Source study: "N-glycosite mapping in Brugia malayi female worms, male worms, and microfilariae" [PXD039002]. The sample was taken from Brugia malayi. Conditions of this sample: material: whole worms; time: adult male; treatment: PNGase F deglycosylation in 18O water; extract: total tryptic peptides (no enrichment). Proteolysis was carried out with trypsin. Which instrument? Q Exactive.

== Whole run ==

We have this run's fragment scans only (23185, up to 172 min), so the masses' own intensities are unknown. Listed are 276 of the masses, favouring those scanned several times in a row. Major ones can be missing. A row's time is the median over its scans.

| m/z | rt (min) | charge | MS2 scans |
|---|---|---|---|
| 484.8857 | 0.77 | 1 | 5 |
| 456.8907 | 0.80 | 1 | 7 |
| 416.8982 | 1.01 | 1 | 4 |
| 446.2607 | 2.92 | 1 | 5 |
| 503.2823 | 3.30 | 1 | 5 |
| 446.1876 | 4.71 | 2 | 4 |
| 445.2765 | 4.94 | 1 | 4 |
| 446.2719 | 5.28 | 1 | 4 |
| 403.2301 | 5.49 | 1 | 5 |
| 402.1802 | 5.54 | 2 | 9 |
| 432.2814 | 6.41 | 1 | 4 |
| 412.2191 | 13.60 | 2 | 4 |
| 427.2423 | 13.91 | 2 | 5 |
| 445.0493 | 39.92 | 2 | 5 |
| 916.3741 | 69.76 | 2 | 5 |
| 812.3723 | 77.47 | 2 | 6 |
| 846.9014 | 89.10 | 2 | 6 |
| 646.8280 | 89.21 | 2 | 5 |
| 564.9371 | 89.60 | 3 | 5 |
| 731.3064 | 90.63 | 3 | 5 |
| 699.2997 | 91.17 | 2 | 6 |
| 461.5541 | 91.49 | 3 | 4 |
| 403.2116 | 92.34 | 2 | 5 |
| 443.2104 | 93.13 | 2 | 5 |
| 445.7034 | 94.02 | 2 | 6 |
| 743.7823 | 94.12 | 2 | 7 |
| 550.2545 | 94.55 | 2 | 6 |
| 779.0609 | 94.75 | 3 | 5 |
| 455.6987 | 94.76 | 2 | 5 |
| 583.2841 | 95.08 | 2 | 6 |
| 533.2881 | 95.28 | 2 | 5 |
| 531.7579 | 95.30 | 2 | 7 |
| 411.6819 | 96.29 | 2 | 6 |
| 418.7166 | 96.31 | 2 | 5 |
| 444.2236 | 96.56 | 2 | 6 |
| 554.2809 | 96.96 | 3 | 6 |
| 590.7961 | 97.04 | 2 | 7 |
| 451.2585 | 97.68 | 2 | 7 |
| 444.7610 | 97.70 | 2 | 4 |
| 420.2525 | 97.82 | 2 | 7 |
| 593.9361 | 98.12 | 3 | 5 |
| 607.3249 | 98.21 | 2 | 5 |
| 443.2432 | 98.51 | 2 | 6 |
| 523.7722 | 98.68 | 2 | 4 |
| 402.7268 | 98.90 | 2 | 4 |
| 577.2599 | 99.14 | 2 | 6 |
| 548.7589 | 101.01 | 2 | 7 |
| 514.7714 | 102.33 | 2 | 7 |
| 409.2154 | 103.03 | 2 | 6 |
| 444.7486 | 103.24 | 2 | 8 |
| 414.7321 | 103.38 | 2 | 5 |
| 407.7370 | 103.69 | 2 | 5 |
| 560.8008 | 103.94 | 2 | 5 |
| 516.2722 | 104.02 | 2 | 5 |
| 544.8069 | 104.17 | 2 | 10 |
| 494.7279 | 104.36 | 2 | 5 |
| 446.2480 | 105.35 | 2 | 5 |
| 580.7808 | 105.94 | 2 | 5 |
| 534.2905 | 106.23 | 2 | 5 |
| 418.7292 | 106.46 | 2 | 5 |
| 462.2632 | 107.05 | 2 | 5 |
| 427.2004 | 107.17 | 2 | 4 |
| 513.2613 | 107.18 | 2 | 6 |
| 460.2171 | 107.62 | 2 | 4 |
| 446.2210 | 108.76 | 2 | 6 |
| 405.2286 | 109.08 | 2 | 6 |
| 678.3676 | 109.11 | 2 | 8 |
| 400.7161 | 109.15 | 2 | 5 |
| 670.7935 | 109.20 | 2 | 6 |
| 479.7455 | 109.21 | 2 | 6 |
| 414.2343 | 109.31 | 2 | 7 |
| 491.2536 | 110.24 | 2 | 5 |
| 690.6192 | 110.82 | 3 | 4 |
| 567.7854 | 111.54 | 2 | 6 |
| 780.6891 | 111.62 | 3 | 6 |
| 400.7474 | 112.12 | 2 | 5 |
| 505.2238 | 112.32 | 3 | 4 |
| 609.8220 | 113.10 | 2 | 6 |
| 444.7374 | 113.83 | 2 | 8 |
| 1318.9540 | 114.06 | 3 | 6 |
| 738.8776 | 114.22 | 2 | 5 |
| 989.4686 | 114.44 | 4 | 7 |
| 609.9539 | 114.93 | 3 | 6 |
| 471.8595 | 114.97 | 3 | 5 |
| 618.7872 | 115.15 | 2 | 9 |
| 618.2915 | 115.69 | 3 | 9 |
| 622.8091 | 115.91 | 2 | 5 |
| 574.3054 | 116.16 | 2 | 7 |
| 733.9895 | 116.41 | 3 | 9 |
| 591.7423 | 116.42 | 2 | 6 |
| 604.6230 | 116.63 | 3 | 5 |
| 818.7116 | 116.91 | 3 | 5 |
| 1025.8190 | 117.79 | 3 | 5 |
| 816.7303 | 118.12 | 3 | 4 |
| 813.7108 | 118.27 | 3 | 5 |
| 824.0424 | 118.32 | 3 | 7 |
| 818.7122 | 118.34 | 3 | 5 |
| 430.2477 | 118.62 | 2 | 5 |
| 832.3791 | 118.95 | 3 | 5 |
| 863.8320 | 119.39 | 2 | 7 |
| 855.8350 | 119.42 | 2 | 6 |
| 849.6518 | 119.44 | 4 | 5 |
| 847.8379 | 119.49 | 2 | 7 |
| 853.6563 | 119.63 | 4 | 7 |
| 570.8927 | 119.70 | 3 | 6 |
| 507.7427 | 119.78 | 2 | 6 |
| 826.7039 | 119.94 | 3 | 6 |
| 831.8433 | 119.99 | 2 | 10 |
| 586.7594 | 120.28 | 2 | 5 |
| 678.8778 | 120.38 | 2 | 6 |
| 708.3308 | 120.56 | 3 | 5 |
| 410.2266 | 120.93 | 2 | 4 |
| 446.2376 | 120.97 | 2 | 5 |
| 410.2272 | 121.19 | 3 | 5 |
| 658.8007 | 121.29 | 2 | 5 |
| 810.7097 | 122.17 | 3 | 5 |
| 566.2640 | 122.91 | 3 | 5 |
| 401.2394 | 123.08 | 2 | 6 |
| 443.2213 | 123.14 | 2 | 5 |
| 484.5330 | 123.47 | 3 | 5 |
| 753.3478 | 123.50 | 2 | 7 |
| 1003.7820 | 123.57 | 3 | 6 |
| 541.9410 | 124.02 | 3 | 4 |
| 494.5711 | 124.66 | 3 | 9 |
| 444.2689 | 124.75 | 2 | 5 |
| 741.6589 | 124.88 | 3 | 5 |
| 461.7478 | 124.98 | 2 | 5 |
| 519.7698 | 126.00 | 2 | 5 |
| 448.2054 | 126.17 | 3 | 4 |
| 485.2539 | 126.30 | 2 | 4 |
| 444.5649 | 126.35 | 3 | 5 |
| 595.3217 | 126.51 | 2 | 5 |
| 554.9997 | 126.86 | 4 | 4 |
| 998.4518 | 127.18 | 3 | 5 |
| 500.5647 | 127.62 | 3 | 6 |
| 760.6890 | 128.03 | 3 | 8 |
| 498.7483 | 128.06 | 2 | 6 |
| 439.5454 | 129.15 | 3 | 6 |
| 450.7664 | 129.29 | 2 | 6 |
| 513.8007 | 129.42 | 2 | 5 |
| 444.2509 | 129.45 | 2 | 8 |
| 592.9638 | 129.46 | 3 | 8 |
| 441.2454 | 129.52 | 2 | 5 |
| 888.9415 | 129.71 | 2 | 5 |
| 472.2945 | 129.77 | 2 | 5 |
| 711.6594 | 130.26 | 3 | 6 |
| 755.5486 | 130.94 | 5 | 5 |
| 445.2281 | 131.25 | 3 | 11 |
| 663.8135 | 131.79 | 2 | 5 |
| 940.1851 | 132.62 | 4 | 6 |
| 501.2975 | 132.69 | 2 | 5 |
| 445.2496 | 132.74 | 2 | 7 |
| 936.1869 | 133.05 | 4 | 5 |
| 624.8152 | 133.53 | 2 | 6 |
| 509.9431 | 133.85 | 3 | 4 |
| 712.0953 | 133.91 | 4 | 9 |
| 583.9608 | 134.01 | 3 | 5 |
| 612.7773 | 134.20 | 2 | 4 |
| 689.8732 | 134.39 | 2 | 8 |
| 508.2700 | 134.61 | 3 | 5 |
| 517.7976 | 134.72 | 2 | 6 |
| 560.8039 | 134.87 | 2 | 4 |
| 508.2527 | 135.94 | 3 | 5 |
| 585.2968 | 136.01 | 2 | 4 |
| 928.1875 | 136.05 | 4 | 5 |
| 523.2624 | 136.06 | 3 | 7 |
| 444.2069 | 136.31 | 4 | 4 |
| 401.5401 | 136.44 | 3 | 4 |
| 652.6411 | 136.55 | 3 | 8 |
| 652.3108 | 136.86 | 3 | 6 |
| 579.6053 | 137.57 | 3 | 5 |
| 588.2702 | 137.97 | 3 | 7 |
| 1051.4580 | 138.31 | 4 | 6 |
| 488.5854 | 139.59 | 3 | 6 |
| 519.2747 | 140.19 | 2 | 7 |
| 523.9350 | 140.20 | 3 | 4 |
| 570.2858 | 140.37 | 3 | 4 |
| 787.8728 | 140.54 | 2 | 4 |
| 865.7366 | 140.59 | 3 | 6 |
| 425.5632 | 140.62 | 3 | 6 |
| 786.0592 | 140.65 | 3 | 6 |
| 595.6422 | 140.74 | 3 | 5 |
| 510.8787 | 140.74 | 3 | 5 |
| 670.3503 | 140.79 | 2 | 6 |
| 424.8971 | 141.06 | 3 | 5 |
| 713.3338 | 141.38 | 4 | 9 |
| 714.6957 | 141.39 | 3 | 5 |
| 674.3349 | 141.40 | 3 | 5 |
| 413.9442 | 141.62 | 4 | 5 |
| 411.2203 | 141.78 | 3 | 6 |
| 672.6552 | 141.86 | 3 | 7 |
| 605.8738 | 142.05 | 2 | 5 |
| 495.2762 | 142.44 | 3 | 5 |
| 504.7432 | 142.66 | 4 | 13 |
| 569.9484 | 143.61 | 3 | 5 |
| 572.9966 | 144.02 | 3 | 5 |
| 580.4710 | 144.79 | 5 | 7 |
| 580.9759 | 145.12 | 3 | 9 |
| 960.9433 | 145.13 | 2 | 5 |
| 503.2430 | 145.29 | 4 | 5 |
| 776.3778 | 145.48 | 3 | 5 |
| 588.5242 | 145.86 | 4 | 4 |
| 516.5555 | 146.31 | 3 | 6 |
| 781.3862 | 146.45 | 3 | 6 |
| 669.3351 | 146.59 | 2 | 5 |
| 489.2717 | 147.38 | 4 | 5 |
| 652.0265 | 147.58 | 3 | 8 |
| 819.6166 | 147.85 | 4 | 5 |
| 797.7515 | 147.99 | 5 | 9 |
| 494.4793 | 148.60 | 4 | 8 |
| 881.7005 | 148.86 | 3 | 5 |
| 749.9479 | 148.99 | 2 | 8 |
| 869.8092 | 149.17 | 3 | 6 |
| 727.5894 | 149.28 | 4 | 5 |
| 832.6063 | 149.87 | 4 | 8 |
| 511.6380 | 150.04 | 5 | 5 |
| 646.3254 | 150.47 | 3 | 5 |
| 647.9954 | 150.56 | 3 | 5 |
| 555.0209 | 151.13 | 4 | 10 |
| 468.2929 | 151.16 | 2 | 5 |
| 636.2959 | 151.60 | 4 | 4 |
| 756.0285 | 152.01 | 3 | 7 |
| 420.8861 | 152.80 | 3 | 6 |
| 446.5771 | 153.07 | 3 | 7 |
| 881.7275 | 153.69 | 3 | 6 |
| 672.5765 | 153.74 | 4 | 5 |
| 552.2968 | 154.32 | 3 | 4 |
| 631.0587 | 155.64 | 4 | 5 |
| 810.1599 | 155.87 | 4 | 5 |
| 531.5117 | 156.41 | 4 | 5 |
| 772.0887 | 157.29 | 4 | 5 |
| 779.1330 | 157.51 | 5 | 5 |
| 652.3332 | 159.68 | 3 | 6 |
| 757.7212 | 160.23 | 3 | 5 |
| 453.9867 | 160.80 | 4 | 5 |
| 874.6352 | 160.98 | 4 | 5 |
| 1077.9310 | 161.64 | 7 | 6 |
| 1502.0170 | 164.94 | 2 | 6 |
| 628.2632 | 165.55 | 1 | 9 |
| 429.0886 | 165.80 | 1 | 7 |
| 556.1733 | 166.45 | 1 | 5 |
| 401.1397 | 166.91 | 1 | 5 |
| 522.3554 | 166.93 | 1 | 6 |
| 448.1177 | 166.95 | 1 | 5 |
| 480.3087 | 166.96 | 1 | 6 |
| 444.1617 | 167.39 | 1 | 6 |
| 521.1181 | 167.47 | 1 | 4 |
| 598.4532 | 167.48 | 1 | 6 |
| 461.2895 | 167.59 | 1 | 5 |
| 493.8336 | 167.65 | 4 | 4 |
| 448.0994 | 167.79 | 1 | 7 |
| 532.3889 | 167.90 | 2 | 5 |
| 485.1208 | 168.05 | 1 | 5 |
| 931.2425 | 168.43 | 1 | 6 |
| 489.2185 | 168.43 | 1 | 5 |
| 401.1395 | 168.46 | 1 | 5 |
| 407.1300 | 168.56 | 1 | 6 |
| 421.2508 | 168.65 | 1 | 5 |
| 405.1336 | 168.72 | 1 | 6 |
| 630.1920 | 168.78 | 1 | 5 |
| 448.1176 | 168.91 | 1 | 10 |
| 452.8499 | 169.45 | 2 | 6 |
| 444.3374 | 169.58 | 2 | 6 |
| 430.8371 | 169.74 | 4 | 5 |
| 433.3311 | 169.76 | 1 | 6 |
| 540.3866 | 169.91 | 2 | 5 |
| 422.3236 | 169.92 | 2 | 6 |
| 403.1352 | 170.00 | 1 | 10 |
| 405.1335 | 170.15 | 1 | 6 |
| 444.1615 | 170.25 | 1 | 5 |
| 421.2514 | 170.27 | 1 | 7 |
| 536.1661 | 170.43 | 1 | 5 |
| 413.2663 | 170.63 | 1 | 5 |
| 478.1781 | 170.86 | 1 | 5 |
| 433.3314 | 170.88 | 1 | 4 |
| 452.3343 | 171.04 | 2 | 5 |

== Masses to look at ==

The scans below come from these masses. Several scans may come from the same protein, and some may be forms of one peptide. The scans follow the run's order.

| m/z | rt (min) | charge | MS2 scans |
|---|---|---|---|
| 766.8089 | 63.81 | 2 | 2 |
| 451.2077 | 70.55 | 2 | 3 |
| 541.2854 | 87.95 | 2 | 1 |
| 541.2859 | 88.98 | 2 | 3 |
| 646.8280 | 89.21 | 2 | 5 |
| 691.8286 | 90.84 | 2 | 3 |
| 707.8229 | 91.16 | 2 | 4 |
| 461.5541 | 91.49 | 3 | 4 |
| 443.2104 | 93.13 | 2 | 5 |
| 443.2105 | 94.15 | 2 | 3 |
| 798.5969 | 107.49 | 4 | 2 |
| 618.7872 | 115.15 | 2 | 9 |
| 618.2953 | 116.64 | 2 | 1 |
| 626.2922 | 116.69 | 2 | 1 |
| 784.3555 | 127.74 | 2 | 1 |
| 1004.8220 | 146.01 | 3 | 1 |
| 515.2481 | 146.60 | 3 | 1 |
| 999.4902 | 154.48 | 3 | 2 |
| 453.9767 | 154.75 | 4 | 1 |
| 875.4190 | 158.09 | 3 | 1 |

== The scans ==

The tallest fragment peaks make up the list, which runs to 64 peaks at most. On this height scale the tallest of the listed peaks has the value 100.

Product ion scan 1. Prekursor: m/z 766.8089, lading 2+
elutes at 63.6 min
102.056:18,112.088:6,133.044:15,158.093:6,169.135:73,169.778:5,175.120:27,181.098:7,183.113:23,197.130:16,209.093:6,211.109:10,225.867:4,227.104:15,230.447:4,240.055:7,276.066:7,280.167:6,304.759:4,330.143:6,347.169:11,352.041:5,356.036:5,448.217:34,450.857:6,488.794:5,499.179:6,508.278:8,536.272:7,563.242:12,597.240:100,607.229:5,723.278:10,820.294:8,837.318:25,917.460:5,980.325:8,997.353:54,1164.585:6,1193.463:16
Peak assignments: y1 +R 175.12; y3 +GD 347.17; y4 +T 448.22; y5 +D 563.24; y6 +C(+57.02) 723.28; y7 +N 837.32; y8 +C(+57.02) 997.35; y8++ 499.18; y10 +PV 1193.46; y10++ 597.24; b2 +(-17.03)-QV 211.11; b5 +EPV 536.27; y1-NH3 158.09; y3-NH3 330.14; y7-NH3 820.29; y8-NH3 980.33; a2 183.11; a5 508.28; int. PV-CO 169.14; int. PV 197.13; int. EP-H2O 209.09; int. EP 227.10; int. C(+57.02)D 276.07; imm. E 102.06; imm. R-NH3 112.09; imm. C(cam) 133.04
Suggested sequence: (-17.03)-QVEPVC(+57.02)NC(+57.02)DTGDR (high)

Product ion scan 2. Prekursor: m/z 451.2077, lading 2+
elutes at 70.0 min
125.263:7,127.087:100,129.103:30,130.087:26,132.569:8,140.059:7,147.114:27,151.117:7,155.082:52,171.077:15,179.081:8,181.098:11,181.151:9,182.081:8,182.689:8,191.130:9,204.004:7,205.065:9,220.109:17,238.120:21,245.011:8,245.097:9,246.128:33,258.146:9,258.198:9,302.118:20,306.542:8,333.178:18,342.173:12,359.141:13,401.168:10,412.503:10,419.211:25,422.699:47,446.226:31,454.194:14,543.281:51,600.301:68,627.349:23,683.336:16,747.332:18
Peak assignments: y1 +K 147.11; y3 +GE 333.18; y4 +P(+15.99) 446.23; y5 +P 543.28; y6 +G 600.30; y7 +M(+15.99) 747.33; y8++ +P 422.70; b2 +GP 155.08; b3 +M(+15.99) 302.12; b4 +G 359.14; y1-H2O 129.10; y1-NH3 130.09; y2-H2O 258.15; y7-CH4SO 683.34; b3-CH4SO 238.12; a2 127.09; p-CH4SO++ 419.21; int. P(+15.99)G 171.08; int. M(+15.99)G 205.07; int. PM(+15.99) 245.10
Suggested sequence: GPM(+15.99)GPP(+15.99)GEK (medium)

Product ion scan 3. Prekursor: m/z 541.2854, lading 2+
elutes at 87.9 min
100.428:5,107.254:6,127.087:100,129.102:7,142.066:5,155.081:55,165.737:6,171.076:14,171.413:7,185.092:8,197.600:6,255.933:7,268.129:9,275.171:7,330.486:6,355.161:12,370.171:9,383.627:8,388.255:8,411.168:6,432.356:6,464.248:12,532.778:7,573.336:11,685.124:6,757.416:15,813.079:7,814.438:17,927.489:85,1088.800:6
Peak assignments: y3 +GAK 275.17; y4 +I 388.26; y6 +GQ 573.34; y8 +P(+15.99)A 757.42; y9 +G 814.44; y10 +P(+15.99) 927.49; y10++ 464.25; b2 +GP 155.08; b3 +P(+15.99) 268.13; y1-H2O 129.10; a2 127.09; p-NH3++ 532.78; int. P(+15.99)G 171.08; int. P(+15.99)A 185.09; int. P(+15.99)GP(+15.99)A 355.16; int. P(+15.99)AGQ 370.17
Suggested sequence: GPP(+15.99)GP(+15.99)AGQIGAK (medium)

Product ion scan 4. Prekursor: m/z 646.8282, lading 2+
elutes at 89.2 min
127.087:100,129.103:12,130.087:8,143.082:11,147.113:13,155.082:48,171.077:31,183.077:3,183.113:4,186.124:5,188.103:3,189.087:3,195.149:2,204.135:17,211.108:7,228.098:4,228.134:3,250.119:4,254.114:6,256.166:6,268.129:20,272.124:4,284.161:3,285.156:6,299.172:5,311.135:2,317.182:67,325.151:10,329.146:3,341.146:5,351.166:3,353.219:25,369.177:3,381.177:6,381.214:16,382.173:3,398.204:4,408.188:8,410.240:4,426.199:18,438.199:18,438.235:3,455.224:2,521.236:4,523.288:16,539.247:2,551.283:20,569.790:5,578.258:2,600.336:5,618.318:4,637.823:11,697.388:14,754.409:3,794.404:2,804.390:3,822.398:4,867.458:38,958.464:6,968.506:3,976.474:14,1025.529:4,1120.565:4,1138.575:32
Peak assignments: y1 +K 147.11; y2 +G 204.14; y3 +P(+15.99) 317.18; y6 +P(+15.99)GI 600.34; y7 +P 697.39; y8 +G 754.41; y9 +P(+15.99) 867.46; y10 +T 968.51; y11 +G 1025.53; y12 +P(+15.99) 1138.58; y12++ 569.79; y13++ +P 618.32; b2 +GP 155.08; b3 +P(+15.99) 268.13; b4 +G 325.15; b5 +T 426.20; b6 +P(+15.99) 539.25; b11 976.47; y1-H2O 129.10; y1-NH3 130.09; y2-H2O 186.12; y3-H2O 299.17; y12-H2O 1120.57; b3-H2O 250.12; b5-H2O 408.19; b6-H2O 521.24; b7-H2O 578.26; b11-H2O 958.46; a2 127.09; a5 398.20; p-H2O++ 637.82; int. P(+15.99)G-CO 143.08; int. P(+15.99)G 171.08; int. PP(+15.99)-CO 183.11; int. PP(+15.99) 211.11; int. P(+15.99)GT-H2O 254.11; int. P(+15.99)GT 272.12; int. P(+15.99)GI 284.16; int. GTP(+15.99)G 329.15; int. PP(+15.99)GT 369.18; int. P(+15.99)GPP(+15.99) 381.18; int. PP(+15.99)GI 381.21; int. P(+15.99)GPP(+15.99)G 438.20; int. P(+15.99)GPP(+15.99)GI 551.28
Suggested sequence: GPP(+15.99)GTP(+15.99)GPP(+15.99)GIP(+15.99)GK (medium)

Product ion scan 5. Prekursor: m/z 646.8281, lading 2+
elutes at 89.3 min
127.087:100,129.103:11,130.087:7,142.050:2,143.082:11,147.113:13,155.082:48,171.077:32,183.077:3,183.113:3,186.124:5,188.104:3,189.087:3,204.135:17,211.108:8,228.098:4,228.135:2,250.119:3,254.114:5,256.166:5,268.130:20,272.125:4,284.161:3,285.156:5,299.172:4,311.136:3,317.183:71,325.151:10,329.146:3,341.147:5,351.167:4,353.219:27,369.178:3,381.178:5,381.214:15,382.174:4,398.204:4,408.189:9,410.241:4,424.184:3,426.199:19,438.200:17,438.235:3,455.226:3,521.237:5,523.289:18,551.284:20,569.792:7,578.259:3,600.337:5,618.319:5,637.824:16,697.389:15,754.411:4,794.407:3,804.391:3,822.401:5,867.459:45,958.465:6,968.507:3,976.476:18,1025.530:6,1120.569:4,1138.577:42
Peak assignments: y1 +K 147.11; y2 +G 204.14; y3 +P(+15.99) 317.18; y6 +P(+15.99)GI 600.34; y7 +P 697.39; y8 +G 754.41; y9 +P(+15.99) 867.46; y10 +T 968.51; y11 +G 1025.53; y12 +P(+15.99) 1138.58; y12++ 569.79; y13++ +P 618.32; b2 +GP 155.08; b3 +P(+15.99) 268.13; b4 +G 325.15; b5 +T 426.20; b11 976.48; y1-H2O 129.10; y1-NH3 130.09; y2-H2O 186.12; y3-H2O 299.17; y12-H2O 1120.57; b3-H2O 250.12; b5-H2O 408.19; b6-H2O 521.24; b7-H2O 578.26; b11-H2O 958.47; a2 127.09; a5 398.20; p-H2O++ 637.82; int. P(+15.99)G-CO 143.08; int. P(+15.99)G 171.08; int. PP(+15.99)-CO 183.11; int. PP(+15.99) 211.11; int. P(+15.99)GT-H2O 254.11; int. P(+15.99)GT 272.13; int. P(+15.99)GI 284.16; int. GTP(+15.99)G 329.15; int. PP(+15.99)GT 369.18; int. P(+15.99)GPP(+15.99) 381.18; int. PP(+15.99)GI 381.21; int. P(+15.99)GPP(+15.99)G 438.20; int. P(+15.99)GPP(+15.99)GI 551.28
Suggested sequence: GPP(+15.99)GTP(+15.99)GPP(+15.99)GIP(+15.99)GK (medium)

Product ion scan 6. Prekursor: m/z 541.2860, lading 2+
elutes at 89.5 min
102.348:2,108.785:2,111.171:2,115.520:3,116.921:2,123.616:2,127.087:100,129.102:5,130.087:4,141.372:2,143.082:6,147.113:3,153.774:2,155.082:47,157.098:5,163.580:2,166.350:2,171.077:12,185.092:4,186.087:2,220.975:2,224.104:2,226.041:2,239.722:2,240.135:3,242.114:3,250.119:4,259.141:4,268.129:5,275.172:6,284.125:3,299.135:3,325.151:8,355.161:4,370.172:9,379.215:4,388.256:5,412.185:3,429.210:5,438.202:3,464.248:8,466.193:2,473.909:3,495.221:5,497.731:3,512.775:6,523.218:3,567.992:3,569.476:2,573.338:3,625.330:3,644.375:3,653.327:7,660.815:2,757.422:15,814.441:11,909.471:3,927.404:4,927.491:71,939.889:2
Peak assignments: y1 +K 147.11; y3 +GA 275.17; y4 +I 388.26; y6 +GQ 573.34; y7 +A 644.38; y8 +P(+15.99) 757.42; y8++ 379.22; y9 +G 814.44; y10 +P(+15.99) 927.49; y10++ 464.25; y11++ +P 512.78; b2 +GP 155.08; b3 +P(+15.99) 268.13; b4 +G 325.15; b5 +P(+15.99) 438.20; y1-H2O 129.10; y1-NH3 130.09; b3-H2O 250.12; a2 127.09; a3 240.14; int. P(+15.99)G-CO 143.08; int. P(+15.99)A-CO 157.10; int. P(+15.99)G 171.08; int. P(+15.99)A 185.09; int. GQ 186.09; int. GP(+15.99)A 242.11; int. P(+15.99)GP(+15.99) 284.13; int. GP(+15.99)AG 299.14; int. P(+15.99)GP(+15.99)A 355.16; int. P(+15.99)AGQ 370.17; int. P(+15.99)GP(+15.99)AG 412.19
Suggested sequence: GPP(+15.99)GP(+15.99)AGQIGAK (fairly high)

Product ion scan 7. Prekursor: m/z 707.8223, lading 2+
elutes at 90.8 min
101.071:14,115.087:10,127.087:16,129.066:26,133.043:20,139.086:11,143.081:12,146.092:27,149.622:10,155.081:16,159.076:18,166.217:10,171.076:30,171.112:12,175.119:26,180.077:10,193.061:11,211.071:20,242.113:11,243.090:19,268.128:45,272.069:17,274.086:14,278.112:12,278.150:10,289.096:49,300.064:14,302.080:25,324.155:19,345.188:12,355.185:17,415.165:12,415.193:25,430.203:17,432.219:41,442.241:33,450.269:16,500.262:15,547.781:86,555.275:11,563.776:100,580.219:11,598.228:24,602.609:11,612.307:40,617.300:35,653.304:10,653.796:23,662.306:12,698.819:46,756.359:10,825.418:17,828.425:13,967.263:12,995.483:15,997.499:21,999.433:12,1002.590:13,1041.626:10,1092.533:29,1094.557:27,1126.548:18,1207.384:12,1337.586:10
Peak assignments: y1 +R 175.12; y4 +P(+15.99)GS 432.22; y6 +GQ 617.30; y11 1126.55; y11++ 563.78; b2 +QC(+57.02) 289.10; y4-NH3 415.19; y8-H2O 825.42; y10-H2O 995.48; b2-NH3 272.07; a1 101.07; p-H2O++ 698.82; imm. C(cam) 133.04
Suggested sequence: QC(+57.02)P(+15.99)P(+15.99)GP(+15.99)IGQP(+15.99)GSR (low)

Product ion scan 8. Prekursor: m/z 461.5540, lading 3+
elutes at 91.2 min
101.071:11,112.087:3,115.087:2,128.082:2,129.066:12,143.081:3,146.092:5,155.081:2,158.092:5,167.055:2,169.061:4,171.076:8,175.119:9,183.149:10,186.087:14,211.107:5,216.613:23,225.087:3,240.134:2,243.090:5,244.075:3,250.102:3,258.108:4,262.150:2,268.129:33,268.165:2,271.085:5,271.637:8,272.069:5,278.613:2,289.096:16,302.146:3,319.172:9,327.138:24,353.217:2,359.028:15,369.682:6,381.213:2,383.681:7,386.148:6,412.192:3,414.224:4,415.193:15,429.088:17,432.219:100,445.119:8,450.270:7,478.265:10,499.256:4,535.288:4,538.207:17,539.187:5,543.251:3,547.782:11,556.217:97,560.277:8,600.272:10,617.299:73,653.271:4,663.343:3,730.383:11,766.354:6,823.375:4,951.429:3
Peak assignments: y1 +R 175.12; y2 +S 262.15; y3 +G 319.17; y4 +P(+15.99) 432.22; y4++ 216.61; y5 +Q 560.28; y6 +G 617.30; y7 +I 730.38; y8++ +P 414.22; y10++ +P(+15.99)G 499.26; y11++ +P 547.78; b2 +QC(+57.02) 289.10; b3 +P 386.15; b5 +P(+15.99)G 556.22; b6 +P 653.27; b7 +I 766.35; b8 +G 823.38; b9 +Q 951.43; y1-NH3 158.09; y3-NH3 302.15; y4-NH3 415.19; y5-NH3 543.25; y5-H2O++ 271.64; y6-NH3 600.27; b2-H2O 271.09; b2-NH3 272.07; b5-H2O 538.21; b5-NH3 539.19; a1 101.07; int. P(+15.99)G-CO 143.08; int. GP 155.08; int. P(+15.99)G 171.08; int. GQ 186.09; int. PP(+15.99) 211.11; int. P(+15.99)GS 258.11; int. PP(+15.99)G 268.13; int. GPI 268.17; int. P(+15.99)GPI 381.21; int. PP(+15.99)GPI 478.27; int. PP(+15.99)GPIG 535.29; imm. R-NH3 112.09
Suggested sequence: QC(+57.02)PP(+15.99)GPIGQP(+15.99)GSR (medium)

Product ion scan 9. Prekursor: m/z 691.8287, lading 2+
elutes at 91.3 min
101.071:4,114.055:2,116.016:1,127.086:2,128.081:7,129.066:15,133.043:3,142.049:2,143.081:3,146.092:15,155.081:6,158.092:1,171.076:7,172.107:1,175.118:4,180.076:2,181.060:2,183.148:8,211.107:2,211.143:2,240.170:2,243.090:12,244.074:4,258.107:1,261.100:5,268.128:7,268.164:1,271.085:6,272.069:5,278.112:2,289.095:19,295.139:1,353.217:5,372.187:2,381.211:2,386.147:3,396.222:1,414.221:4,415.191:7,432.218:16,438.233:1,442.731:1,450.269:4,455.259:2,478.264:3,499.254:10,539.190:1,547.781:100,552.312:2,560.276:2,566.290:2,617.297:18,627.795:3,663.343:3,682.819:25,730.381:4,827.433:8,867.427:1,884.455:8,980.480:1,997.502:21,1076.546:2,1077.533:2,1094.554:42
Peak assignments: y1 +R 175.12; y4 +P(+15.99)GS 432.22; y5 +Q 560.28; y6 +G 617.30; y7 +I 730.38; y8 +P 827.43; y8++ 414.22; y9 +G 884.46; y9++ 442.73; y10 +P(+15.99) 997.50; y10++ 499.25; y11 +P 1094.55; y11++ 547.78; y12++ +C(+57.02) 627.80; b2 +QC(+57.02) 289.10; b3 +P 386.15; y1-NH3 158.09; y4-NH3 415.19; y9-NH3 867.43; y10-NH3 980.48; y11-H2O 1076.55; y11-NH3 1077.53; b2-H2O 271.09; b2-NH3 272.07; b5-NH3 539.19; a1 101.07; a2 261.10; p-H2O++ 682.82; int. GP-CO 127.09; int. P(+15.99)G-CO 143.08; int. GP 155.08; int. P(+15.99)G 171.08; int. PI-CO 183.15; int. PP(+15.99) 211.11; int. PI 211.14; int. P(+15.99)GS 258.11; int. PP(+15.99)G 268.13; int. GPI 268.16; int. P(+15.99)GPI 381.21; int. PIGQ 396.22; int. P(+15.99)GPIG 438.23; int. PP(+15.99)GPI 478.26; int. P(+15.99)GPIGQ 566.29; imm. C(cam) 133.04
Suggested sequence: QC(+57.02)PP(+15.99)GPIGQP(+15.99)GSR (medium)

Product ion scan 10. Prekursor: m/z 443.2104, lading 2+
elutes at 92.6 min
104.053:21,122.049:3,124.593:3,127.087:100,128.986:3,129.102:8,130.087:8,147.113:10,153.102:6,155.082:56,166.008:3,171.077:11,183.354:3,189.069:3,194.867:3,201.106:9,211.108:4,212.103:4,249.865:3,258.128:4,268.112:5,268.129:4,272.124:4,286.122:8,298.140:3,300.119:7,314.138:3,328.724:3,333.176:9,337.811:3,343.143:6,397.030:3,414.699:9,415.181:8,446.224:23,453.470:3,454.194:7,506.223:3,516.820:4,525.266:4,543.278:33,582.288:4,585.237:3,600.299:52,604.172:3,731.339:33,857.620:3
Peak assignments: y1 +K 147.11; y3 +GE 333.18; y4 +P(+15.99) 446.22; y5 +P 543.28; y6 +G 600.30; y7 +M 731.34; y8++ +P 414.70; b2 +GP 155.08; b3 +M 286.12; b4 +G 343.14; y1-H2O 129.10; y1-NH3 130.09; y5-H2O 525.27; y6-H2O 582.29; b3-H2O 268.11; a2 127.09; a3 258.13; int. P(+15.99)G 171.08; int. MG 189.07; int. PP(+15.99) 211.11; int. GPP(+15.99) 268.13; int. P(+15.99)GE 300.12; imm. M 104.05
Suggested sequence: GPMGPP(+15.99)GEK (medium)

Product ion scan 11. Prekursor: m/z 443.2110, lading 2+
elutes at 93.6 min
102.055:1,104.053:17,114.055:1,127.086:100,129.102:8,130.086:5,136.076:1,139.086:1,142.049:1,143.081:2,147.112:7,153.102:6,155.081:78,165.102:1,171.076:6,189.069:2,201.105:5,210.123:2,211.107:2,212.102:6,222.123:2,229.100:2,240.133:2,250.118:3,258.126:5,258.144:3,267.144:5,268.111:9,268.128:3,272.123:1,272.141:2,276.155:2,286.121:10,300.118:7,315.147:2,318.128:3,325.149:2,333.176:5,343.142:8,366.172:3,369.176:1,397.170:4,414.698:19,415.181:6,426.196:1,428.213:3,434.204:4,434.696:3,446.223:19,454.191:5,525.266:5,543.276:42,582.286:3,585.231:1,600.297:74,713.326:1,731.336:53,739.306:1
Peak assignments: y1 +K 147.11; y2 +E 276.16; y3 +G 333.18; y4 +P(+15.99) 446.22; y5 +P 543.28; y5++ 272.14; y6 +G 600.30; y7 +M 731.34; y7++ 366.17; y8++ +P 414.70; b2 +GP 155.08; b3 +M 286.12; b4 +G 343.14; b8 739.31; y1-H2O 129.10; y1-NH3 130.09; y2-H2O 258.14; y4-H2O 428.21; y5-H2O 525.27; y6-H2O 582.29; y7-H2O 713.33; b3-H2O 268.11; a2 127.09; a3 258.13; a4 315.15; p-H2O++ 434.20; p-NH3++ 434.70; int. P(+15.99)G-CO 143.08; int. P(+15.99)G 171.08; int. MG 189.07; int. PM-CO 201.11; int. PP(+15.99) 211.11; int. PM 229.10; int. GPP(+15.99) 268.13; int. P(+15.99)GE 300.12; int. GPP(+15.99)G 325.15; int. PP(+15.99)GE 397.17; imm. E 102.06; imm. M 104.05
Suggested sequence: GPMGPP(+15.99)GEK (high)

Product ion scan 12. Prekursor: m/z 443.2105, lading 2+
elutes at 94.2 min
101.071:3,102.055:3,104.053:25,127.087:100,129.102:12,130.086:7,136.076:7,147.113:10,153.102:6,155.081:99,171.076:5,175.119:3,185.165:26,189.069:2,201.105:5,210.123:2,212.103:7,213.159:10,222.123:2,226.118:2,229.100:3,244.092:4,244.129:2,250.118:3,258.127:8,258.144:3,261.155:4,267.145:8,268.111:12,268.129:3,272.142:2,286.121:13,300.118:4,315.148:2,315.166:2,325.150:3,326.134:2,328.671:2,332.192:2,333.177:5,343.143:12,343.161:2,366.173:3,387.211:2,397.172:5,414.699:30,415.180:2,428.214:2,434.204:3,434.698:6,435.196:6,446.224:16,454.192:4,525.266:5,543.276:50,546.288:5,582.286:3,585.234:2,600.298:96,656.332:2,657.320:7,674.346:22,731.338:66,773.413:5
Same precursor as scan 11. Recurring here: scan 11's y3, y4, y5, y5++, y6, y7, y7++ and y8++.
Peak assignments: y1 +K 147.11; y3 +GE 333.18; y4 +P(+15.99) 446.22; y5 +P 543.28; y5++ 272.14; y6 +G 600.30; y7 +M 731.34; y7++ 366.17; y8++ +P 414.70; b2 +GP 155.08; b3 +M 286.12; b4 +G 343.14; y1-H2O 129.10; y1-NH3 130.09; y2-H2O 258.14; y3-H2O 315.17; y4-H2O 428.21; y5-H2O 525.27; y6-H2O 582.29; b3-H2O 268.11; a2 127.09; a3 258.13; a4 315.15; p-H2O++ 434.20; p-NH3++ 434.70; int. P(+15.99)G 171.08; int. MG 189.07; int. PM-CO 201.11; int. PM 229.10; int. GPP(+15.99) 268.13; int. P(+15.99)GE 300.12; int. GPP(+15.99)G 325.15; int. PP(+15.99)GE 397.17; imm. E 102.06; imm. M 104.05
Suggested sequence: GPMGPP(+15.99)GEK (medium)

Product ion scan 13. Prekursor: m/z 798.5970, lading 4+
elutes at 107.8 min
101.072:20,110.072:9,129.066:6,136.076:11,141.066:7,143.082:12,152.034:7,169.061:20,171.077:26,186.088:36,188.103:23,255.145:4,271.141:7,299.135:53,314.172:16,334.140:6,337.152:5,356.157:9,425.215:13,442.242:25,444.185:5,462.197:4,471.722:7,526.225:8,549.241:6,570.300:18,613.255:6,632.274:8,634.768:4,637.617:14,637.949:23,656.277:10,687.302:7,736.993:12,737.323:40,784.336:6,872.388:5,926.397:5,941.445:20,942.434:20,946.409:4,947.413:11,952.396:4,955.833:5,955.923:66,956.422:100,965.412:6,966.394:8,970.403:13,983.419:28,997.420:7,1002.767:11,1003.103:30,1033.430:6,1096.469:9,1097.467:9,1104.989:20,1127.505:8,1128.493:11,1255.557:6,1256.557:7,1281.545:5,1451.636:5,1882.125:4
Peak assignments: y4 442.24; y6 +GA 570.30; y10 941.45; y12 +GE 1127.51; y13 +Q 1255.56; y19++ 955.92; y19+++ 637.62; y22++ +P(+15.99)GQ 1104.99; y22+++ 736.99; y31+++ 1002.77; b2 +GQ 186.09; b3 +P(+15.99) 299.14; b4 +G 356.16; b11 983.42; b12 +P(+15.99) 1096.47; b14 +GQ 1281.55; y2-NH3 255.15; y4-NH3 425.22; y19-NH3++ 947.41; b2-NH3 169.06; b11-H2O 965.41; b11-NH3 966.39; a3 271.14; int. GA 129.07; int. P(+15.99)G-CO 143.08; int. P(+15.99)G 171.08; int. P(+15.99)GY 334.14; int. QP(+15.99)GY 462.20; int. P(+15.99)GPSGN 526.23; int. P(+15.99)GYQGH 656.28; imm. Q 101.07; imm. H 110.07; imm. Y 136.08; y19+++ M+1 637.95; y19++ M+1 956.42; y31+++ M+1 1003.10; b12 M+1 1097.47; y13 M+1 1256.56
Suggested sequence: GQP(+15.99)GPSGNSGQP(+15.99)GQP(+15.99)GYQGHQGEP(+15.99)GSNGAP(+15.99)GPR (very low)

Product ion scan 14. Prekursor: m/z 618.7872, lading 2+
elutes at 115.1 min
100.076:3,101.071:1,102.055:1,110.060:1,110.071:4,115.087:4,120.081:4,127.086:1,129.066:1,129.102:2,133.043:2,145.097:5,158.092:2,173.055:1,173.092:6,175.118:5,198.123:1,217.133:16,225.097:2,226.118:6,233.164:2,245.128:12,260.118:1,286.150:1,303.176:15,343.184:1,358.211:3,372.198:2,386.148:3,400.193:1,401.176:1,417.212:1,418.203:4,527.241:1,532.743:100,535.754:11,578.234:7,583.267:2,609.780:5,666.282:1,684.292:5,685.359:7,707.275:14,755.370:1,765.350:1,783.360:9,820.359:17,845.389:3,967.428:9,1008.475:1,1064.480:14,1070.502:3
Peak assignments: y1 +R 175.12; y3 +GA 303.18; y4 +N(+0.98) 418.20; y5 +C(+57.02) 578.23; y6 +E 707.28; y7 +I 820.36; y8 +F 967.43; y9 +P 1064.48; y9++ 532.74; y10++ +T 583.27; b2 +AT 173.09; b4 +PF 417.21; y1-NH3 158.09; y3-NH3 286.15; y4-H2O 400.19; y4-NH3 401.18; a2 145.10; p-H2O++ 609.78; int. GA-CO 101.07; int. GA 129.07; int. N(+0.98)G 173.06; int. PF-CO 217.13; int. PF 245.13; int. PFI 358.21; imm. E 102.06; imm. F 120.08; imm. C(cam) 133.04
Suggested sequence: ATPFIEC(+57.02)N(+0.98)GAR (high)

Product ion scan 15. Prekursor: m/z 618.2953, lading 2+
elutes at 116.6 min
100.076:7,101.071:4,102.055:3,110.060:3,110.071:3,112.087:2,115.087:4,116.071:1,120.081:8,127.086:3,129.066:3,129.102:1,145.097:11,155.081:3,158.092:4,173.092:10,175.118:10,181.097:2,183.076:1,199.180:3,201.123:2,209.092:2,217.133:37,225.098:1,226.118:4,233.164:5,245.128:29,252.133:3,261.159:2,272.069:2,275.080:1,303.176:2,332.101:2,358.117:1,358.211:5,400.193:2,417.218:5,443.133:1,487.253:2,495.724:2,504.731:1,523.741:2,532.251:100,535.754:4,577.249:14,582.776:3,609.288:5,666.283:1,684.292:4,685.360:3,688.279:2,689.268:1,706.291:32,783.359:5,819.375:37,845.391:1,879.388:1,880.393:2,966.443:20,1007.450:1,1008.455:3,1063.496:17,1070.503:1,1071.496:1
Relative to scan 14, this peptide measures about 0.98 Da lighter. The peaks in common include that scan's b2, y1 and y3. Shifted by that mass, divided by the ion's charge: that scan's y5 to 577.25, y6 to 706.29, y8 to 966.44, y9 to 1063.50, y9++ to 532.25.
Peak assignments: y1 +R 175.12; y3 +GA 303.18; y5 +C(+57.02)N 577.25; y6 +E 706.29; y8 +FI 966.44; y9 +P 1063.50; y9++ 532.25; y10++ +T 582.78; b2 +AT 173.09; b7 819.38; y1-NH3 158.09; y4-NH3 400.19; y6-H2O 688.28; y6-NH3 689.27; y9-NH3++ 523.74; b2-H2O 155.08; b3-H2O 252.13; a2 145.10; p-H2O++ 609.29; int. GA-CO 101.07; int. GA 129.07; int. PF-CO 217.13; int. FI-CO 233.16; int. PF 245.13; int. FI 261.16; int. C(+57.02)N 275.08; int. C(+57.02)NG 332.10; int. PFI 358.21; int. PFIE 487.25; imm. E 102.06; imm. R-NH3 112.09; imm. F 120.08
Suggested sequence: ATPFIEC(+57.02)NGAR (high)
Probably co-isolated: HSQTTEVPQC(+57.02)PQGQQK, 3+, precursor 618.29. Ions: b2 225.10; b6 684.29; y6 685.36; b7 783.36; y7 845.39; y9 1070.50

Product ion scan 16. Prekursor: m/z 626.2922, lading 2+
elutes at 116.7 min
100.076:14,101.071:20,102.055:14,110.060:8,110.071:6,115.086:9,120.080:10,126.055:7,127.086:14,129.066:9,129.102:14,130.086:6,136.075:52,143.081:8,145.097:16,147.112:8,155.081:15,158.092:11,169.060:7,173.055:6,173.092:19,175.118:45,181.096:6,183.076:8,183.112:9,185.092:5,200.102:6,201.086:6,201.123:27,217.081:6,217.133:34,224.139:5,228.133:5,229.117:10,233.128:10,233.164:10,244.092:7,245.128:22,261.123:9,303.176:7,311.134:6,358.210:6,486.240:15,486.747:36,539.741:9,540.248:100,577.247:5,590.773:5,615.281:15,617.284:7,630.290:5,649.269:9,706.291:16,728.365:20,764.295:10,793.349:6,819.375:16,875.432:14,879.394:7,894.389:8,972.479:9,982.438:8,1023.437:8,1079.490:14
Relative to scan 15, this peptide measures about 15.99 Da heavier. The peaks in common include that scan's b2, y1, y3, y5 and y6. Shifted by that mass, divided by the ion's charge: scan 15's y9 to 1079.49, y9++ to 540.25, y10++ to 590.77.
Peak assignments: y1 +R 175.12; y3 +GA 303.18; y5 +C(+57.02)N 577.25; y6 +E 706.29; y7 +I 819.38; y9 +P(+15.99)F 1079.49; y9++ 540.25; y10++ +T 590.77; b2 +AT 173.09; y1-NH3 158.09; b2-H2O 155.08; a2 145.10; p-H2O++ 617.28; imm. E 102.06; imm. F 120.08
Suggested sequence: ATP(+15.99)FIEC(+57.02)NGAR (low)

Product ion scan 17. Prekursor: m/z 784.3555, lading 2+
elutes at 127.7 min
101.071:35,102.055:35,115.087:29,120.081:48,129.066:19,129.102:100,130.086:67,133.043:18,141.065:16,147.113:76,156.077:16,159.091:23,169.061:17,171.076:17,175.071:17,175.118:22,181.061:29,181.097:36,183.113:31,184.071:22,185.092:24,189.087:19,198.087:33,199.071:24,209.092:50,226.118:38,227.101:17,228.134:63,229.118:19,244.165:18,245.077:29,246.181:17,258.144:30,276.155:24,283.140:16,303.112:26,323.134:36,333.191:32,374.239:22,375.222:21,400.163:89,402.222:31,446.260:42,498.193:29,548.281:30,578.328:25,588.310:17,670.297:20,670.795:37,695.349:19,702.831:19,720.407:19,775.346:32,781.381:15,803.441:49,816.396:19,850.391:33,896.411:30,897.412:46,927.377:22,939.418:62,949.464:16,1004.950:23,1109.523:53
Peak assignments: y1 +K 147.11; y2 +W 333.19; y4 +SQ 548.28; y5 +F 695.35; y7 +DE 939.42; y9 +GI 1109.52; y1-H2O 129.10; y1-NH3 130.09; b2-H2O 169.06; b6-H2O 498.19; a1 102.06; p-H2O++ 775.35; imm. Q 101.07; imm. F 120.08; imm. W 159.09
Suggested sequence: EGGSQGIDEFSQWK (fairly high)

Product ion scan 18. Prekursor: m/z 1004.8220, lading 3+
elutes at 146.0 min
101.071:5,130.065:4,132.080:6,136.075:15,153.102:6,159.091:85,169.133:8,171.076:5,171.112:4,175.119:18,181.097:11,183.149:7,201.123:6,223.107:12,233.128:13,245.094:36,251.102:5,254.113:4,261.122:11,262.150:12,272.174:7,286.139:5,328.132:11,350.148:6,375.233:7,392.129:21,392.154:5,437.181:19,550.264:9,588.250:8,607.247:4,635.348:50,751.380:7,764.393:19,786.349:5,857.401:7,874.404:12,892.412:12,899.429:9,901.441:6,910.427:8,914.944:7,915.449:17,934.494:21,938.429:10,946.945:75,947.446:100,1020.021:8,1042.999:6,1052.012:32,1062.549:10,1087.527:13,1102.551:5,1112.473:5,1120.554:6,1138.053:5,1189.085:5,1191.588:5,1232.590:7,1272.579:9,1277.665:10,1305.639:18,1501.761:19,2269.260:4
Peak assignments: y1 +R 175.12; y2 +S 262.15; y3 +I 375.23; y5 +PY 635.35; y6 +E 764.39; y8 +GI 934.49; y9 +Q 1062.55; y10 +E 1191.59; y11 +N 1305.64; y13 +PV 1501.76; y13++ 751.38; y16++ +PM(+15.99)M(+15.99) 946.95; y18++ +PI 1052.01; y19++ +A 1087.53; y20++ +T 1138.05; b2 +SY 251.10; b3 +W 437.18; b4 +L 550.26; b8 910.43; b10 +PI 1120.55; y16-CH4SO++ 914.94; y16-NH3++ 938.43; y18-H2O++ 1043.00; b8-H2O 892.41; b10-H2O 1102.55; a2 223.11; int. GI 171.11; int. LS 201.12; int. PY-CO 233.13; int. PM(+15.99) 245.09; int. PY 261.12; int. YW 350.15; int. PM(+15.99)M(+15.99) 392.13; int. PM(+15.99)M(+15.99)PV 588.25; imm. Q 101.07; imm. Y 136.08; imm. W 159.09; y16++ M+1 947.45
Suggested sequence: SYWLSTTAPIPM(+15.99)M(+15.99)PVNEQGIEPYISR (high)

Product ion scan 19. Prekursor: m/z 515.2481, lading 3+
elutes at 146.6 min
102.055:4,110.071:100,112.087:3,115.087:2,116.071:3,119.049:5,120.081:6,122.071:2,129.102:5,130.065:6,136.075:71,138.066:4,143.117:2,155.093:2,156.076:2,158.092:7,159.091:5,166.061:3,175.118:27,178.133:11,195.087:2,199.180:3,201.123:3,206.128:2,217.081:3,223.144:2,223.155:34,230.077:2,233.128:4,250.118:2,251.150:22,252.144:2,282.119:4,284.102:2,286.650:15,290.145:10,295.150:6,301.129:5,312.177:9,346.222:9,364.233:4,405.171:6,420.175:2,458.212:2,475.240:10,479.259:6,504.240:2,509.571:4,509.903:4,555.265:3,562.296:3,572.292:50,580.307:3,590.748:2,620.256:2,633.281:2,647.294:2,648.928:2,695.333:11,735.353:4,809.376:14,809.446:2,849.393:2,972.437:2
Peak assignments: y1 +R 175.12; y2 +H 312.18; y3 +Y 475.24; y4 +P 572.29; y4++ 286.65; y5 +Y 735.35; y6 +N 849.39; y9++ +DTD 590.75; y10++ +I 647.29; b2 +HI 251.15; b3 +I 364.23; b4 +D 479.26; b5 +T 580.31; b6 +D 695.33; b7 +N 809.38; b8 +Y 972.44; y1-NH3 158.09; y2-NH3 295.15; y3-NH3 458.21; y4-NH3 555.27; b3-H2O 346.22; b5-H2O 562.30; a2 223.16; p-NH3+++ 509.57; int. DT 217.08; int. DN 230.08; int. YH 301.13; imm. H 110.07; imm. R-NH3 112.09; imm. Y 136.08; p-NH3+++ M+1 509.90
Suggested sequence: HIIDTDNYPYHR (high)

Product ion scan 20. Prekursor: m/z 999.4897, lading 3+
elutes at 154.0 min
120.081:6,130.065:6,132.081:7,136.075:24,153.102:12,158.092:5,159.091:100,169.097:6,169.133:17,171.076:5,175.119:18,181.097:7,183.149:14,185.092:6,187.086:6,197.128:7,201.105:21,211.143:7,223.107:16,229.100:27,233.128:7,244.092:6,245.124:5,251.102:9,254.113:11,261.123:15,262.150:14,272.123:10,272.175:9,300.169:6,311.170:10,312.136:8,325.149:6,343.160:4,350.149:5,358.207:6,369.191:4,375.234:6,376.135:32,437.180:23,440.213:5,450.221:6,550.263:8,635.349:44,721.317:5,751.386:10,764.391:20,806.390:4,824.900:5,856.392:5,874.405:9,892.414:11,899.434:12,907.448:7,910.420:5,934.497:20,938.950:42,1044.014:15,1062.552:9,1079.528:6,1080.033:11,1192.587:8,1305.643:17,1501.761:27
Relative to scan 18, the neutral mass is about 16.00 Da lighter. The peaks in common include that scan's y3, y5, y6, y8, y9, y11, y13 and y13++. Moved by the same mass, divided by the ion's charge: scan 18's y16++ to 938.95, y18++ to 1044.01, y19++ to 1079.53.
Peak assignments: y1 +R 175.12; y2 +S 262.15; y3 +I 375.23; y5 +PY 635.35; y6 +E 764.39; y8 +GI 934.50; y9 +Q 1062.55; y11 +NE 1305.64; y13 +PV 1501.76; y13++ 751.39; y14++ +M(+15.99) 824.90; y16++ +PM 938.95; y18++ +PI 1044.01; y19++ +A 1079.53; b2 +SY 251.10; b3 +W 437.18; b4 +L 550.26; b8 910.42; y1-NH3 158.09; y2-NH3 245.12; y3-NH3 358.21; b8-H2O 892.41; a2 223.11; int. AP 169.10; int. PV-CO 169.13; int. PI-CO 183.15; int. PV 197.13; int. PM-CO 201.11; int. PI 211.14; int. PM 229.10; int. PY-CO 233.13; int. NE 244.09; int. PY 261.12; int. WL-CO 272.18; int. WL 300.17; int. PVN 311.17; int. VNE-H2O 325.15; int. VNE 343.16; int. YW 350.15; int. PMM(+15.99) 376.14; int. PVNE 440.21; imm. Y 136.08; imm. W 159.09; y19++ M+1 1080.03
Suggested sequence: SYWLSTTAPIPMM(+15.99)PVNEQGIEPYISR (fairly high) / SYWLSTTAPIPM(+15.99)MPVNEQGIEPYISR (very low)
Same sequence; the site is what is uncertain.

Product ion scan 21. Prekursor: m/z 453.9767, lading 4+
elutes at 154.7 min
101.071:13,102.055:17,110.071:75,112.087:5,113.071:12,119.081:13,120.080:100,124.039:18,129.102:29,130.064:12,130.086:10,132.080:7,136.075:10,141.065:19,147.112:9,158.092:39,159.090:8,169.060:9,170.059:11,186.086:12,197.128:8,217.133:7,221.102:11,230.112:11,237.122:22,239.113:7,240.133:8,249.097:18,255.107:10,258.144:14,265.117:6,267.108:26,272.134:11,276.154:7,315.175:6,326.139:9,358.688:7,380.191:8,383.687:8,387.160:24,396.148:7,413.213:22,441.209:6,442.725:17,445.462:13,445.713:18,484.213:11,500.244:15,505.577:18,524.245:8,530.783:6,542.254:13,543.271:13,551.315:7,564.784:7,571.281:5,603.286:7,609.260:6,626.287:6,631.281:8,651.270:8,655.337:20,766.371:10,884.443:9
Peak assignments: y1 +K 147.11; y2 +E 276.15; y3 +H 413.21; y4 +E 542.25; y5 +L 655.34; y7 +TQ 884.44; y7++ 442.73; y9++ +PF 564.78; y12+++ +DRD 505.58; y13+++ +I 543.27; b2 +NA 186.09; y1-H2O 129.10; y1-NH3 130.09; y2-H2O 258.14; y4-H2O 524.25; y6-NH3 766.37; y6-NH3++ 383.69; b2-NH3 169.06; a2 158.09; int. TQ 230.11; int. EH-CO 239.11; int. EH-H2O 249.10; int. EH 267.11; int. DR 272.13; int. LEH 380.19; int. DRD 387.16; int. EHE 396.15; int. DRDP 484.21; int. IDRD 500.24; imm. Q 101.07; imm. E 102.06; imm. H 110.07; imm. R-NH3 112.09; imm. F 120.08
Suggested sequence: NAIDRDPFTQLEHEK (high)

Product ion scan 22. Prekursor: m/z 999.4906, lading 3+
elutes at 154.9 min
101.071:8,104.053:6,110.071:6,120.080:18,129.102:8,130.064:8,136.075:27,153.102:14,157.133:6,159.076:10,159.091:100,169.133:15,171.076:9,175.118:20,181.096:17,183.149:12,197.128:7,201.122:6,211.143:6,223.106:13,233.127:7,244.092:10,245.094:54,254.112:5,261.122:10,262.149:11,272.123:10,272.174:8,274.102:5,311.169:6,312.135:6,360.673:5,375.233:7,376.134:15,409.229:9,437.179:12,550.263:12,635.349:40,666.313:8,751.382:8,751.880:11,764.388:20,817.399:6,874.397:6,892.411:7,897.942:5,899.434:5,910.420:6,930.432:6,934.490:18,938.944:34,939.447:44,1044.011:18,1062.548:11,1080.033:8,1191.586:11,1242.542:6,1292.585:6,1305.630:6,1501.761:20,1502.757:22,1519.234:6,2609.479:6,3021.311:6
Same precursor as scan 20. A modification may sit on another residue here, which would move the fragments between the two sites. Shared peaks include scan 20's y6, y8, y9, y11, y13, y13++, y16++ and y18++.
Peak assignments: y1 +R 175.12; y2 +S 262.15; y3 +I 375.23; y5 +PY 635.35; y6 +E 764.39; y8 +GI 934.49; y9 +Q 1062.55; y10 +E 1191.59; y11 +N 1305.63; y13 +PV 1501.76; y13++ 751.38; y16++ +PM(+15.99)M 938.94; y18++ +PI 1044.01; b3 +SYW 437.18; b4 +L 550.26; b8 910.42; y16-NH3++ 930.43; b8-H2O 892.41; a2 223.11; int. PV-CO 169.13; int. PI-CO 183.15; int. PV 197.13; int. LS 201.12; int. PI 211.14; int. PY-CO 233.13; int. NE 244.09; int. PM(+15.99) 245.09; int. PY 261.12; int. PVN 311.17; int. PM(+15.99)M 376.13; imm. Q 101.07; imm. M 104.05; imm. Y 136.08; imm. W 159.09; y13++ M+1 751.88; y16++ M+1 939.45; y13 M+1 1502.76
Suggested sequence: SYWLSTTAPIPM(+15.99)MPVNEQGIEPYISR (low) / SYWLSTTAPIPMM(+15.99)PVNEQGIEPYISR (low)
Same sequence; the site is what is uncertain.

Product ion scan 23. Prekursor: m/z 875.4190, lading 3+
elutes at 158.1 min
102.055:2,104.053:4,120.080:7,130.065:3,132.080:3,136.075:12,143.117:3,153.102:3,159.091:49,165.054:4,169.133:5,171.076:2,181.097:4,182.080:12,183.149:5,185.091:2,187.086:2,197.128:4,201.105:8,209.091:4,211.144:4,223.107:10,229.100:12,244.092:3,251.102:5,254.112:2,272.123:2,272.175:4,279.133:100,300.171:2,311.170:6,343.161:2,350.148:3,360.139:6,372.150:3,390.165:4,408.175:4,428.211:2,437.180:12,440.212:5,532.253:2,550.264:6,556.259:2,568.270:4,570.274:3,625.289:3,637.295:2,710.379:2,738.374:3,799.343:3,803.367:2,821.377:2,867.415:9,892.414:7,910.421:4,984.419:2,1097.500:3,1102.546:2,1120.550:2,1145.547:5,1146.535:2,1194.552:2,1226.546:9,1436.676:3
Compared with scan 20, the neutral mass is about 372.21 Da lighter. Shared peaks include that scan's b2, b3, b4 and b8.
Peak assignments: y1 +Y 182.08; y2 +P 279.13; y3 +E 408.18; y10 1145.55; b2 +SY 251.10; b3 +W 437.18; b4 +L 550.26; b5 +S 637.30; b8 +TTA 910.42; y3-H2O 390.17; b4-H2O 532.25; b7-H2O 821.38; b8-H2O 892.41; b10-H2O 1102.55; a2 223.11; int. PV-CO 169.13; int. PI-CO 183.15; int. PV 197.13; int. PM-CO 201.11; int. PI 211.14; int. PM 229.10; int. NE 244.09; int. WL-CO 272.18; int. WL 300.17; int. PVN 311.17; int. VNE 343.16; int. YW 350.15; int. PMM 360.14; int. NEQ 372.15; int. EQGI 428.21; int. PVNE 440.21; int. PMMPV 556.26; int. PVNEQ 568.27; int. PIPMM 570.27; int. PVNEQG 625.29; imm. E 102.06; imm. M 104.05; imm. Y 136.08; imm. W 159.09
Suggested sequence: SYWLSTTAPIPMMPVNEQGIEPY (fairly high)

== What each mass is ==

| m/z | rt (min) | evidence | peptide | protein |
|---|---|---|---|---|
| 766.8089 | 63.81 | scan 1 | (-17.03)-QVEPVC(+57.02)NC(+57.02)DTGDR | Bm9941 (A0A1I9G2C4) |
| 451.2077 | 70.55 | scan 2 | GPM(+15.99)GPP(+15.99)GEK (uncertain) | Bm9941 (A0A1I9G2C4), if the peptide is right |
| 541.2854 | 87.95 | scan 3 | GPP(+15.99)GP(+15.99)AGQIGAK (uncertain) | Bm9941 (A0A1I9G2C4), if the peptide is right |
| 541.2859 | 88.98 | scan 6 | GPP(+15.99)GP(+15.99)AGQIGAK | Bm9941 (A0A1I9G2C4) |
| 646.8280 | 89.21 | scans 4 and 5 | GPP(+15.99)GTP(+15.99)GPP(+15.99)GIP(+15.99)GK (uncertain) | Bm9941 (A0A1I9G2C4), if the peptide is right |
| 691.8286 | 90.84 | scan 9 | QC(+57.02)PP(+15.99)GPIGQP(+15.99)GSR (uncertain) | Bm9941 (A0A1I9G2C4), if the peptide is right |
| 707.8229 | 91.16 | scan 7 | QC(+57.02)P(+15.99)P(+15.99)GP(+15.99)IGQP(+15.99)GSR (only a guess) | Bm9941 (A0A1I9G2C4), if the peptide is right |
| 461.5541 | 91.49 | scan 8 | QC(+57.02)PP(+15.99)GPIGQP(+15.99)GSR (uncertain) | Bm9941 (A0A1I9G2C4), if the peptide is right |
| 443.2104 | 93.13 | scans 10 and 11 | GPMGPP(+15.99)GEK | Bm9941 (A0A1I9G2C4) |
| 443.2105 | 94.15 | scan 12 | GPMGPP(+15.99)GEK (uncertain) | Bm9941 (A0A1I9G2C4), if the peptide is right |
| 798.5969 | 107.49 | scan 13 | GQP(+15.99)GPSGNSGQP(+15.99)GQP(+15.99)GYQGHQGEP(+15.99)GSNGAP(+15.99)GPR (only a guess) | Bm9941 (A0A1I9G2C4), if the peptide is right |
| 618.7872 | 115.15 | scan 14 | ATPFIEC(+57.02)N(+0.98)GAR | Bma-let-2 |
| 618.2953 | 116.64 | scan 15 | ATPFIEC(+57.02)NGAR | Bma-let-2 |
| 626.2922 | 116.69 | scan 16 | ATP(+15.99)FIEC(+57.02)NGAR (uncertain) | Bma-let-2, if the peptide is right |
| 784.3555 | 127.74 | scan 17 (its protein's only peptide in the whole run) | EGGSQGIDEFSQWK | Bma-alh-7 (rests on one peptide) |
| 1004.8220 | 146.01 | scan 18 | SYWLSTTAPIPM(+15.99)M(+15.99)PVNEQGIEPYISR | Bma-let-2 |
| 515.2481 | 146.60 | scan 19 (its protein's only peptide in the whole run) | HIIDTDNYPYHR | C2 domain containing protein (A0A8L7T8T2) (rests on one peptide) |
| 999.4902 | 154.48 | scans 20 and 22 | SYWLSTTAPIPMM(+15.99)PVNEQGIEPYISR (site uncertain) | Bma-let-2 |
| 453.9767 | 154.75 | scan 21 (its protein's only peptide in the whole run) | NAIDRDPFTQLEHEK | Bma-unc-59 (rests on one peptide) |
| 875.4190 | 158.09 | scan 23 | SYWLSTTAPIPMMPVNEQGIEPY | Bma-let-2 |

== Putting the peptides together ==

- Scans 1, 6 and 11: 3 peptides of Bm9941 (Bm9941, A0A1I9G2C4). These scans cover residues 71-83, 142-150 and 202-213 of its 283 residues. Scans 2, 3, 4, 5, 7, 8, 9, 10, 12 and 13 may belong here too.
- Scans 14, 15, 18, 20, 22 and 23: 3 peptides of BMA-LET-2 (Bma-let-2, A0A4E9F237). These scans cover residues 1608-1633 and 1696-1706 of its 1765 residues. Scan 16 may belong here too.